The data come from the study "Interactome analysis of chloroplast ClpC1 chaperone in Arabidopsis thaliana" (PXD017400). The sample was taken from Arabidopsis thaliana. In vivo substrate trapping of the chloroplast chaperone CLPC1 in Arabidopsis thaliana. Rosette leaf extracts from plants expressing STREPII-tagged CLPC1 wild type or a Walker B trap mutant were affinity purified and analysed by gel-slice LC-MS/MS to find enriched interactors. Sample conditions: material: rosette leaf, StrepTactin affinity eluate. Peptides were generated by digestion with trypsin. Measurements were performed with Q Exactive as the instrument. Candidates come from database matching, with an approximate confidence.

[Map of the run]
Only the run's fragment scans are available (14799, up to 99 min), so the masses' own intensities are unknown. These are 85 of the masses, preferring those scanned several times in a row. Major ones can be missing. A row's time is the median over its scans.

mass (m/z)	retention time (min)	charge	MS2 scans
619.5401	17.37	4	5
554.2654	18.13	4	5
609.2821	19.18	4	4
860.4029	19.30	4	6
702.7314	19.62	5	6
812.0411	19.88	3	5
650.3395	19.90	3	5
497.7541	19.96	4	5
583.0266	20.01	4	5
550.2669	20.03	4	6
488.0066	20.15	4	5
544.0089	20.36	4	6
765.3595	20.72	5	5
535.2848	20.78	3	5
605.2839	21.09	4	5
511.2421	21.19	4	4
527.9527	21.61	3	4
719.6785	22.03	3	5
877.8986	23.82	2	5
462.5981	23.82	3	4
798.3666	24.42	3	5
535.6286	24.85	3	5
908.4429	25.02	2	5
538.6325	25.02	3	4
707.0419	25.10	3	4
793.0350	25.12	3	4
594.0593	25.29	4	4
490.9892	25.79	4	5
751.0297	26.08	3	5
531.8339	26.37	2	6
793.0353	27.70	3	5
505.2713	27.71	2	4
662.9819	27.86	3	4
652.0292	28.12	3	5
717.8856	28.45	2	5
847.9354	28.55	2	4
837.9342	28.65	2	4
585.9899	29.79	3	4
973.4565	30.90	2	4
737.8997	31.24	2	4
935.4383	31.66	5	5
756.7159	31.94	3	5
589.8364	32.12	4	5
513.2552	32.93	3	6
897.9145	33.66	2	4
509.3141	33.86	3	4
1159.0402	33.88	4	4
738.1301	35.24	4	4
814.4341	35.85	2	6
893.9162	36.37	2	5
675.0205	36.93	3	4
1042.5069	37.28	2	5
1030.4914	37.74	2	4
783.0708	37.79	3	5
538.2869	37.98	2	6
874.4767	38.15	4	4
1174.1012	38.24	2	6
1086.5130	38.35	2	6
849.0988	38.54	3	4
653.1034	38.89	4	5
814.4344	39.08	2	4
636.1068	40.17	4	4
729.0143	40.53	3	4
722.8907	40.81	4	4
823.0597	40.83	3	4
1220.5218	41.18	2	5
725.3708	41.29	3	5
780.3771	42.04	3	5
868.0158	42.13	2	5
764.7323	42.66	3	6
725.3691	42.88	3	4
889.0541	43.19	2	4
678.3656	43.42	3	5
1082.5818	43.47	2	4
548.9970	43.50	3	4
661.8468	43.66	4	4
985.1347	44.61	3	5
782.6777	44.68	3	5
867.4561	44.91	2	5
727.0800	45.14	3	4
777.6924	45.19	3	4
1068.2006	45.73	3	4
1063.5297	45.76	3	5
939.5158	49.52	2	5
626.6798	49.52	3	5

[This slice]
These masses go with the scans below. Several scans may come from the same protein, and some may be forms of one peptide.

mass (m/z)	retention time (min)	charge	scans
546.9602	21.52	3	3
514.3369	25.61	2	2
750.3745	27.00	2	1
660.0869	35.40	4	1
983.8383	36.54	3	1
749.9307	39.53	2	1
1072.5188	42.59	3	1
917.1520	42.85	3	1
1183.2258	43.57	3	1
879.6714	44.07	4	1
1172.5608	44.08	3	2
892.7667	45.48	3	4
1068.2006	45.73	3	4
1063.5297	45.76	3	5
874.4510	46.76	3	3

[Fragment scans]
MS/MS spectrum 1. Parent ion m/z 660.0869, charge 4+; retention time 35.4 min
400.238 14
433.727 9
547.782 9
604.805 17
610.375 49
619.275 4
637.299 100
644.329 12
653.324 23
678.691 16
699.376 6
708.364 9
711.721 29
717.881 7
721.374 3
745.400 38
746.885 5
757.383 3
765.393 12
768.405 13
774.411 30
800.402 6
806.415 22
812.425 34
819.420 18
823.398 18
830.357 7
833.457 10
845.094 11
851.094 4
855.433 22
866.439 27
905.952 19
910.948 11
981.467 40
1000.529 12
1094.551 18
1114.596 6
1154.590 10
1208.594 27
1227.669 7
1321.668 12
Marked peaks: 637.299 is y5, 765.393 is y6 +K, 866.439 is y7 +T, 433.727 is y7^2, 981.467 is y8 +D, 1094.551 is y9 +L, 547.782 is y9^2, 1208.594 is y10 +N, 604.805 is y10^2, 1321.668 is y11 +L, 717.881 is y12^2 +L, 768.405 is y13^2 +T, 678.691 is y17^3, 711.721 is y18^3 +V, 745.400 is y19^3 +T, 774.411 is y20^3 +S, 812.425 is y21^3 +N, 619.275 is y5-H2O
Proposed sequence: SDNSTVNRVETLLNLDTKPYSDR (confident, 99%)
From: Glutamine synthetase, chloroplastic/mitochondrial (GLN2, Q43127)

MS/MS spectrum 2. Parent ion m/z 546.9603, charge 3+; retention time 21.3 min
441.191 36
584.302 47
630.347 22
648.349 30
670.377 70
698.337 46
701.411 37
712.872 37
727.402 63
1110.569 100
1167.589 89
Marked peaks: 630.347 is y5, 727.402 is y6 +P, 1167.589 is y10, 584.302 is y10^2, 648.349 is y11^2 +K, 712.872 is y12^2 +E
Proposed sequence: TIEKPVEDPSE[Carbamidomethyl]LPK (unlikely, 30%) or TIEKPVEDPSELPK[Carbamidomethyl] (unlikely, 5%)
The site of the modification is ambiguous.
From: Glutamine synthetase, chloroplastic/mitochondrial (GLN2, Q43127), if the peptide is right

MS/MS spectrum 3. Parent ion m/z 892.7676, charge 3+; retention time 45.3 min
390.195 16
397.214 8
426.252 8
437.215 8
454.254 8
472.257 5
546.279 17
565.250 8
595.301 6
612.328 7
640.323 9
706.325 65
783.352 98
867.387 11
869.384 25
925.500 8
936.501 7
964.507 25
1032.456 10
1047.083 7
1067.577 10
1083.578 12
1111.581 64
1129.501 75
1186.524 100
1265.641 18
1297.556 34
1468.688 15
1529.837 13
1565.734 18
Marked peaks: 390.195 is y4, 546.279 is y6 +GV, 706.325 is y7 +C[Carbamidomethyl], 869.384 is y8 +Y, 1032.456 is y9 +Y, 1129.501 is y10 +P, 565.250 is y10^2, 1186.524 is y11 +G, 1565.734 is y15, 783.352 is y15^2, 454.254 is b4, 640.323 is b5 +W, 964.507 is b9, 1111.581 is b10 +F, 1265.641 is b12 +PG, 1297.556 is y12-NH3, 426.252 is a4, 612.328 is a5, 1083.578 is a10, 437.215 is int PGPQG, 472.257 is int PVGAF
Proposed sequence: WPLGWPVGAFPGPQGPYYC[Carbamidomethyl]GVGADK (confident, 99%)
From: Glutamine synthetase, chloroplastic/mitochondrial (GLN2, Q43127)

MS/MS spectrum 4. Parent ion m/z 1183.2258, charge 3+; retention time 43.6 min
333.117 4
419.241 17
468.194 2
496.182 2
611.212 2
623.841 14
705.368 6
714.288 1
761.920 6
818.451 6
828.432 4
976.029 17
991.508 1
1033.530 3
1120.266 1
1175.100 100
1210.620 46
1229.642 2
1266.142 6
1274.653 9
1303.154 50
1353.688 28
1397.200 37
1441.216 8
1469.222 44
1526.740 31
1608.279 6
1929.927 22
Marked peaks: 419.241 is y3 +PFR, 623.841 is y10^2, 705.368 is y11^2 +Y, 761.920 is y12^2 +L, 818.451 is y13^2 +I, 976.029 is y16^2 +SEV, 1033.530 is y17^2 +D, 1175.100 is y20^2 +PGE, 1210.620 is y21^2 +A, 1274.653 is y22^2 +Q, 1303.154 is y23^2 +G, 1353.688 is y24^2 +T, 1397.200 is y25^2 +S, 1469.222 is y27^2 +GS, 1526.740 is y28^2 +D, 1608.279 is y29^2 +Y, 333.117 is b2 +W[Dioxidation]N, 496.182 is b3 +Y, 611.212 is b4 +D, 1229.642 is y10-NH3, 1266.142 is y22-NH3^2, 468.194 is a3
Proposed sequence: W[Dioxidation]NYDGSSTGQAPGEDSEVILYPQAIFRDPFR (probable, 85%)
From: Glutamine synthetase, chloroplastic/mitochondrial (GLN2, Q43127)

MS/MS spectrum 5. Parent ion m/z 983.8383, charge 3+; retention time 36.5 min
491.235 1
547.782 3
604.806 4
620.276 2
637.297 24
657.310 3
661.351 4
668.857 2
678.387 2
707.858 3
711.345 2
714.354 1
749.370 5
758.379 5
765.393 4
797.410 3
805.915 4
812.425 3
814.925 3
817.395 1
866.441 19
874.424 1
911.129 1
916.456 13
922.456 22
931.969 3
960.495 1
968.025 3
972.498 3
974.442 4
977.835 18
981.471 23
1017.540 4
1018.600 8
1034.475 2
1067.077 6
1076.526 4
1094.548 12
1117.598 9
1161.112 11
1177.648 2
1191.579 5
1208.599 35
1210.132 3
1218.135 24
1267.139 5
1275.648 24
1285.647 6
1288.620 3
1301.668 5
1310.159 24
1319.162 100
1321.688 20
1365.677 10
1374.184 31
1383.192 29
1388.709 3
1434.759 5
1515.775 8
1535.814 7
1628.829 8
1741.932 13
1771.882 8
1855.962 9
Against scan 1, this peptide measures about 312.17 Da heavier. The peaks in common include that scan's y6, y7, y8, y9, y9^2, y10, y10^2 and y11.
Marked peaks: 637.297 is y5, 765.393 is y6 +K, 866.441 is y7 +T, 981.471 is y8 +D, 491.235 is y8^2, 1094.548 is y9 +L, 547.782 is y9^2, 1208.599 is y10 +N, 604.806 is y10^2, 1321.688 is y11 +L, 661.351 is y11^2, 1434.759 is y12 +L, 1535.814 is y13 +T, 1017.540 is y17^2, 1067.077 is y18^2 +V, 1117.598 is y19^2 +T, 1161.112 is y20^2 +S, 1218.135 is y21^2 +N, 1275.648 is y22^2 +D, 1319.162 is y23^2 +S, 1383.192 is y24^2 +Q, 916.456 is b9, 1285.647 is b12 +NRV, 707.858 is b13^2 +E, 758.379 is b14^2 +T, 1628.829 is b15 +L, 814.925 is b15^2, 1741.932 is b16 +L, 1855.962 is b17 +N, 620.276 is y5-NH3, 1076.526 is y9-H2O, 1191.579 is y10-NH3, 1267.139 is y22-NH3^2, 1310.159 is y23-H2O^2, 1374.184 is y24-H2O^2, 749.370 is b14-H2O^2, 805.915 is b15-H2O^2, 977.835 is precursor-H2O^3
Proposed sequence: ALQSDNSTVNRVETLLNLDTKPYSDR (confident, 99%)
From: Glutamine synthetase, chloroplastic/mitochondrial (GLN2, Q43127)

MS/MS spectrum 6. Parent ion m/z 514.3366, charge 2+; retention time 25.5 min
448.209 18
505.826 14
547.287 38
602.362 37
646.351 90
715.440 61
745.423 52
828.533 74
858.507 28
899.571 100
Marked peaks: 602.362 is y5, 715.440 is y6 +L, 828.533 is y7 +I, 899.571 is y8 +A, 505.826 is precursor-NH3^2
Proposed sequence: KAILNLSLR (probable, 95%)
From: Glutamine synthetase, chloroplastic/mitochondrial (GLN2, Q43127)

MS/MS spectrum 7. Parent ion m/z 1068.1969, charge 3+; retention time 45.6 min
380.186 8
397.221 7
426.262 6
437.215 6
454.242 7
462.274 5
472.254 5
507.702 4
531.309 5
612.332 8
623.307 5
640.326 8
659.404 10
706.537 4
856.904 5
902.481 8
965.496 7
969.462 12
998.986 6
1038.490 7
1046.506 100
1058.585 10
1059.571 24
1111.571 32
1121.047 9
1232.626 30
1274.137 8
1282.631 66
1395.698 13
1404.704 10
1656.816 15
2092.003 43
Marked peaks: 531.309 is y4, 659.404 is y5 +K, 902.481 is y8 +GAD, 1058.585 is y10 +GV, 1232.626 is y11 +C[Propionamide], 1395.698 is y12 +Y, 856.904 is y15^2 +GPY, 969.462 is y17^2 +PQ, 2092.003 is y19 +PG, 1046.506 is y19^2, 397.221 is b3 +WPL, 454.242 is b4 +G, 640.326 is b5 +W, 1111.571 is b10, 612.332 is a5, 437.215 is int PGPQG, 472.254 is int PVGAF
Proposed sequence: WPLGWPVGAFPGPQGPYYC[Propionamide]GVGADKIWGR (possible, 40%)
From: Glutamine synthetase, chloroplastic/mitochondrial (GLN2, Q43127), if the peptide is right

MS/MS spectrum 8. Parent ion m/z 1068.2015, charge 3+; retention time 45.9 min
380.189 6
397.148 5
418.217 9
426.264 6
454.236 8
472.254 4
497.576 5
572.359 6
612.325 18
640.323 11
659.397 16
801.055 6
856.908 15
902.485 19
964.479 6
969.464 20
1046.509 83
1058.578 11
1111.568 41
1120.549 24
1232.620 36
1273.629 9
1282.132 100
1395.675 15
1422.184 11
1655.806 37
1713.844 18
Marked peaks: 418.217 is y3 +WGR, 659.397 is y5 +KI, 902.485 is y8 +GAD, 1058.578 is y10 +GV, 1232.620 is y11 +C[Propionamide], 1395.675 is y12 +Y, 1655.806 is y14 +PY, 856.908 is y15^2 +G, 969.464 is y17^2 +PQ, 1046.509 is y19^2 +PG, 1282.132 is y24^2, 454.236 is b4, 640.323 is b5 +W, 1111.568 is b10, 1273.629 is y24-NH3^2, 612.325 is a5, 380.189 is int PGPQ, 472.254 is int PVGAF
Proposed sequence: WPLGWPVGAFPGPQGPYYC[Propionamide]GVGADKIWGR (possible, 40%)
From: Glutamine synthetase, chloroplastic/mitochondrial (GLN2, Q43127), if the peptide is right

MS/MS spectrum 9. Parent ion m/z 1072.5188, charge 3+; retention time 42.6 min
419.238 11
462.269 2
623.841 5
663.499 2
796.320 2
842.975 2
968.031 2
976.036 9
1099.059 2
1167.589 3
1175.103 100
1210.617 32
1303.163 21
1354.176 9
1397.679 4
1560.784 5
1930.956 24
Against scan 4, this peptide measures about 332.12 Da lighter. The peaks in common include that scan's y3, y10^2, y16^2, y20^2, y21^2 and y23^2.
Marked peaks: 419.238 is y3 +PFR, 623.841 is y10^2, 976.036 is y16^2, 1175.103 is y20^2, 1210.617 is y21^2 +A, 1303.163 is y23^2 +GQ, 796.320 is b8
Proposed sequence: YDGSSTGQAPGEDSEVILYPQAIFRDPFR (possible, 60%)
From: Glutamine synthetase, chloroplastic/mitochondrial (GLN2, Q43127), if the peptide is right

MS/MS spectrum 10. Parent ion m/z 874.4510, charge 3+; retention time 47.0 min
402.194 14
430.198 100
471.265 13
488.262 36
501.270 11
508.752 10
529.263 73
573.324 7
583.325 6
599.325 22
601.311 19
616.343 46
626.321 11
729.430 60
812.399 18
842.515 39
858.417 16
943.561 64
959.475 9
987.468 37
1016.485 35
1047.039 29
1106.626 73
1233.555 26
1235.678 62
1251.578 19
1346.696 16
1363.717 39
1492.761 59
Marked peaks: 616.343 is y5, 729.430 is y6 +L, 842.515 is y7 +L, 943.561 is y8 +T, 1106.626 is y9 +Y, 1235.678 is y10 +E, 1363.717 is y11 +Q, 1492.761 is y12 +E, 1047.039 is y17^2, 430.198 is b4, 529.263 is b5 +V, 626.321 is b6 +P, 812.399 is b7 +W, 959.475 is b8 +F, 1016.485 is b9 +G, 471.265 is y4-NH3, 599.325 is y5-NH3, 1346.696 is y11-NH3, 501.270 is a5
Proposed sequence: [Carbamidomethyl]-VSGEVPWFGIEQEYTLLQQNVK (possible, 50%) or VSGE[Carbamidomethyl]VPWFGIEQEYTLLQQNVK (unlikely, 20%)
The site of the modification is ambiguous.
From: Glutamine synthetase, chloroplastic/mitochondrial (GLN2, Q43127), if the peptide is right

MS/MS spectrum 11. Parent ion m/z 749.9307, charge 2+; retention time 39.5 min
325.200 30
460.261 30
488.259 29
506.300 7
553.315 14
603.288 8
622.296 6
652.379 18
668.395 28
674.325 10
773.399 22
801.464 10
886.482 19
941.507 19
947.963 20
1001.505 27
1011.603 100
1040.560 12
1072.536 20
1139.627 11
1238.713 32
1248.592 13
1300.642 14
Marked peaks: 801.464 is y7, 1011.603 is y9 +PL, 506.300 is y9^2, 668.395 is y13^2, 488.259 is b5, 1040.560 is b10, 1139.627 is b11 +V, 1238.713 is b12 +V, 553.315 is int PLGWV
Proposed sequence: YPGGLPLGWVVVNK (confident, 99%)
From: Protein trichome birefringence-like 40 (TBL40, Q67XC4)

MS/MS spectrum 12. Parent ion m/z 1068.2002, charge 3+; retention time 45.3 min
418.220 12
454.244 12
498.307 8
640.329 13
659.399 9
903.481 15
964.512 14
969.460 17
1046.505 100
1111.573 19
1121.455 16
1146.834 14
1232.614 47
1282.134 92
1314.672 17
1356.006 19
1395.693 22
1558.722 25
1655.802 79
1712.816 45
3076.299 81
Marked peaks: nothing assigned
Proposed sequence: unidentified

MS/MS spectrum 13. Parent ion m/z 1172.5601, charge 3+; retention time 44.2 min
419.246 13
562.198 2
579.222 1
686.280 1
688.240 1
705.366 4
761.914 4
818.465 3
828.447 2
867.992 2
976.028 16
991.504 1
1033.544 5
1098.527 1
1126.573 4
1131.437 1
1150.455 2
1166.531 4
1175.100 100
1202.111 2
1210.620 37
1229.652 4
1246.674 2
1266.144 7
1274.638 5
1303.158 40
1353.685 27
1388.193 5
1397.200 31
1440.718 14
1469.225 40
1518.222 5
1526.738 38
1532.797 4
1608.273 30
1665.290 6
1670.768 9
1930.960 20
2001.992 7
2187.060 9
Compared with scan 4, this peptide measures about 32.00 Da lighter. Shared peaks include that scan's y21^2, y22^2, y23^2, y24^2, y25^2, y27^2, y28^2 and y29^2. Moved by the same mass: scan 4's b4 to 579.222.
Marked peaks: 1246.674 is y10, 705.366 is y11^2 +Y, 761.914 is y12^2 +L, 867.992 is y14^2 +VI, 976.028 is y16^2 +SE, 1033.544 is y17^2 +D, 1126.573 is y19^2 +GE, 1175.100 is y20^2 +P, 1210.620 is y21^2 +A, 1274.638 is y22^2 +Q, 1303.158 is y23^2 +G, 1353.685 is y24^2 +T, 1397.200 is y25^2 +S, 1440.718 is y26^2 +S, 1469.225 is y27^2 +G, 1526.738 is y28^2 +D, 1608.273 is y29^2 +Y, 1665.290 is y30^2 +N, 579.222 is b4, 1229.652 is y10-NH3, 1202.111 is y21-NH3^2, 1266.144 is y22-NH3^2, 1388.193 is y25-H2O^2, 1518.222 is y28-NH3^2, 562.198 is b4-NH3, 1150.455 is b11-NH3
Proposed sequence: WNYDGSSTGQAPGEDSEVILYPQAIFRDPFR (confident, 99%)
From: Glutamine synthetase, chloroplastic/mitochondrial (GLN2, Q43127)

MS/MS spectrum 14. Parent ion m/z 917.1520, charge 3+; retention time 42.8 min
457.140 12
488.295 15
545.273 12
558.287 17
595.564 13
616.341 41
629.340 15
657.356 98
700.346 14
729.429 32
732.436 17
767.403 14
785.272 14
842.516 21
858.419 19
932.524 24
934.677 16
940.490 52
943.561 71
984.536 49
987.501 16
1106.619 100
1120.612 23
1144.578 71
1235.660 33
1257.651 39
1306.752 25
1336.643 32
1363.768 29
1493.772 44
Marked peaks: 616.341 is y5, 729.429 is y6 +L, 842.516 is y7 +L, 943.561 is y8 +T, 1106.619 is y9 +Y, 1235.660 is y10 +E, 558.287 is b5, 657.356 is b6 +V, 940.490 is b8 +PW, 1144.578 is b10 +FG, 1257.651 is b11 +I, 629.340 is b11^2
Proposed sequence: K[Carbamidomethyl]VSGEVPWFGIEQEYTLLQQNVK (unlikely, 30%) or [Carbamidomethyl]-KVSGEVPWFGIEQEYTLLQQNVK (unlikely, 30%) or KVSGE[Carbamidomethyl]VPWFGIEQEYTLLQQNVK (unlikely, 10%)
The site of the modification is ambiguous.
From: Glutamine synthetase, chloroplastic/mitochondrial (GLN2, Q43127), if the peptide is right

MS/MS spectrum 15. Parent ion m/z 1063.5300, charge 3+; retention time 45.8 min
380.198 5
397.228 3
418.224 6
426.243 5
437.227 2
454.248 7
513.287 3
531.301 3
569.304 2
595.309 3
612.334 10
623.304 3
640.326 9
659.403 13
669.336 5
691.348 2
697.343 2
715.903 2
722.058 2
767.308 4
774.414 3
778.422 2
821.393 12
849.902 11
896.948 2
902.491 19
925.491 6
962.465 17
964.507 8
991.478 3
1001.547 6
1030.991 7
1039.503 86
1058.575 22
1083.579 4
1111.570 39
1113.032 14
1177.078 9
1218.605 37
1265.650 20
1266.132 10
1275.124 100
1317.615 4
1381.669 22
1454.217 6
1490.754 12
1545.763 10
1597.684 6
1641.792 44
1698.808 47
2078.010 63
Compared with scan 3, the neutral mass is about 512.29 Da heavier. Shared peaks include scan 3's b4, b5, b9, b10 and b12. Shifted by that mass: that scan's y4 to 902.491 (y8 here), y6 to 1058.575 (y10 here), y7 to 1218.605 (y11 here), y8 to 1381.669 (y12 here), y10 to 1641.792 (y14 here).
Marked peaks: 418.224 is y3 +WGR, 531.301 is y4 +I, 659.403 is y5 +K, 774.414 is y6 +D, 902.491 is y8 +GA, 1001.547 is y9 +V, 1058.575 is y10 +G, 1218.605 is y11 +C[Carbamidomethyl], 1381.669 is y12 +Y, 691.348 is y12^2, 1641.792 is y14 +PY, 821.393 is y14^2, 1698.808 is y15 +G, 849.902 is y15^2, 962.465 is y17^2 +PQ, 2078.010 is y19 +PG, 1039.503 is y19^2, 1113.032 is y20^2 +F, 1177.078 is y22^2 +GA, 1275.124 is y24^2 +PV, 397.228 is b3 +WPL, 454.248 is b4 +G, 640.326 is b5 +W, 964.507 is b9, 1111.570 is b10 +F, 1265.650 is b12 +PG, 1490.754 is b14 +PQ, 1030.991 is y19-NH3^2, 1266.132 is y24-H2O^2, 612.334 is a5, 1083.579 is a10
Proposed sequence: WPLGWPVGAFPGPQGPYYC[Carbamidomethyl]GVGADKIWGR (confident, 99%)
From: Glutamine synthetase, chloroplastic/mitochondrial (GLN2, Q43127)

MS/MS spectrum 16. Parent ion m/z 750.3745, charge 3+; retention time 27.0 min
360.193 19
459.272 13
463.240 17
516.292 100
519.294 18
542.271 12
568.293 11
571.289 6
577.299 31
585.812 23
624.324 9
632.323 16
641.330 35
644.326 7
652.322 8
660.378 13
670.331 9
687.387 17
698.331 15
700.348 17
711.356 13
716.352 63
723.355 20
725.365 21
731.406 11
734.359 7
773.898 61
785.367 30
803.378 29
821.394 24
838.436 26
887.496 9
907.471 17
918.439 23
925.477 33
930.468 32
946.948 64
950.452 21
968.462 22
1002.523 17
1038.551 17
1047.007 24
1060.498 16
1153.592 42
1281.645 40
Marked peaks: 459.272 is y4, 516.292 is y5 +G, 734.359 is y6 +W[Dioxidation], 821.394 is y7 +S, 968.462 is y8 +F, 838.436 is b8, 925.477 is b9 +S, 463.240 is b9^2, 1038.551 is b10 +I, 1153.592 is b11 +D, 577.299 is b11^2, 1281.645 is b12 +Q, 641.330 is b12^2, 803.378 is y7-H2O, 950.452 is y8-H2O, 907.471 is b9-H2O, 568.293 is b11-H2O^2, 632.323 is b12-H2O^2
Proposed sequence: LTGKHETASIDQFSW[Dioxidation]GVANR (probable, 90%)
From: Glutamine synthetase, chloroplastic/mitochondrial (GLN2, Q43127)

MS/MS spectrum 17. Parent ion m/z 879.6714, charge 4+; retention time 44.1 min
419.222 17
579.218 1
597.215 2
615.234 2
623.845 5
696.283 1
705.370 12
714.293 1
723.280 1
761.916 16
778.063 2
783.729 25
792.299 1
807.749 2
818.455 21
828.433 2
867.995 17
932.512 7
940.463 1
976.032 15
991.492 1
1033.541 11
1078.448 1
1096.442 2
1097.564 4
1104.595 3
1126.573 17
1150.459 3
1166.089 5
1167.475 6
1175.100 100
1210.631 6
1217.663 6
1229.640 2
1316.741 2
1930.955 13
Same neutral mass as scan 13, in a different charge state and at about the same time. Shared peaks include scan 13's y11^2, y12^2, y14^2, y16^2, y17^2, y19^2, y20^2 and y21^2.
Marked peaks: 419.222 is y6^2, 623.845 is y10^2, 705.370 is y11^2 +Y, 761.916 is y12^2 +L, 818.455 is y13^2 +I, 867.995 is y14^2 +V, 932.512 is y15^2 +E, 976.032 is y16^2 +S, 1033.541 is y17^2 +D, 1126.573 is y19^2 +GE, 1175.100 is y20^2 +P, 783.729 is y20^3, 1210.631 is y21^2 +A, 579.218 is b4, 723.280 is b6 +GS, 1096.442 is b10, 1167.475 is b11 +A, 1229.640 is y10-NH3, 1166.089 is y20-H2O^2, 792.299 is b7-H2O, 1150.459 is b11-NH3
Proposed sequence: WNYDGSSTGQAPGEDSEVILYPQAIFRDPFR (probable, 90%)
From: Glutamine synthetase, chloroplastic/mitochondrial (GLN2, Q43127)

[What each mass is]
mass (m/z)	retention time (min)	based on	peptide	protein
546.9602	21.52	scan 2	TIEKPVEDPSE[Carbamidomethyl]LPK (only a guess)	GLN2, if the peptide is right
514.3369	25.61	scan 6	KAILNLSLR	GLN2
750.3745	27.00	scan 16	LTGKHETASIDQFSW[Dioxidation]GVANR	GLN2
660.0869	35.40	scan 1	SDNSTVNRVETLLNLDTKPYSDR	GLN2
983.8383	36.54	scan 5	ALQSDNSTVNRVETLLNLDTKPYSDR	GLN2
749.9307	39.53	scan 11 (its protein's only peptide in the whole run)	YPGGLPLGWVVVNK	TBL40 (rests on one peptide)
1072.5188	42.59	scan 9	YDGSSTGQAPGEDSEVILYPQAIFRDPFR (uncertain)	GLN2, if the peptide is right
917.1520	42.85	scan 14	K[Carbamidomethyl]VSGEVPWFGIEQEYTLLQQNVK (only a guess)	GLN2, if the peptide is right
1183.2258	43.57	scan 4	W[Dioxidation]NYDGSSTGQAPGEDSEVILYPQAIFRDPFR	GLN2
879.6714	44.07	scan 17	WNYDGSSTGQAPGEDSEVILYPQAIFRDPFR	GLN2
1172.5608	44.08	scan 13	WNYDGSSTGQAPGEDSEVILYPQAIFRDPFR	GLN2
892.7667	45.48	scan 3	WPLGWPVGAFPGPQGPYYC[Carbamidomethyl]GVGADK	GLN2
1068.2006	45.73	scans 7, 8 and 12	WPLGWPVGAFPGPQGPYYC[Propionamide]GVGADKIWGR (only a guess)	GLN2, if the peptide is right
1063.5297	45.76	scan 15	WPLGWPVGAFPGPQGPYYC[Carbamidomethyl]GVGADKIWGR	GLN2
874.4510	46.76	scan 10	[Carbamidomethyl]-VSGEVPWFGIEQEYTLLQQNVK (uncertain)	GLN2, if the peptide is right

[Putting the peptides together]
- Scans 1, 3, 4, 5, 6, 13, 15, 16 and 17: 7 peptides of Glutamine synthetase, chloroplastic/mitochondrial (GLN2, Q43127). These scans cover residues 51-76, 111-141, 199-227, 326-334 and 350-369 of its 430 residues. Scans 2, 7, 8, 9, 10 and 14 may belong here too.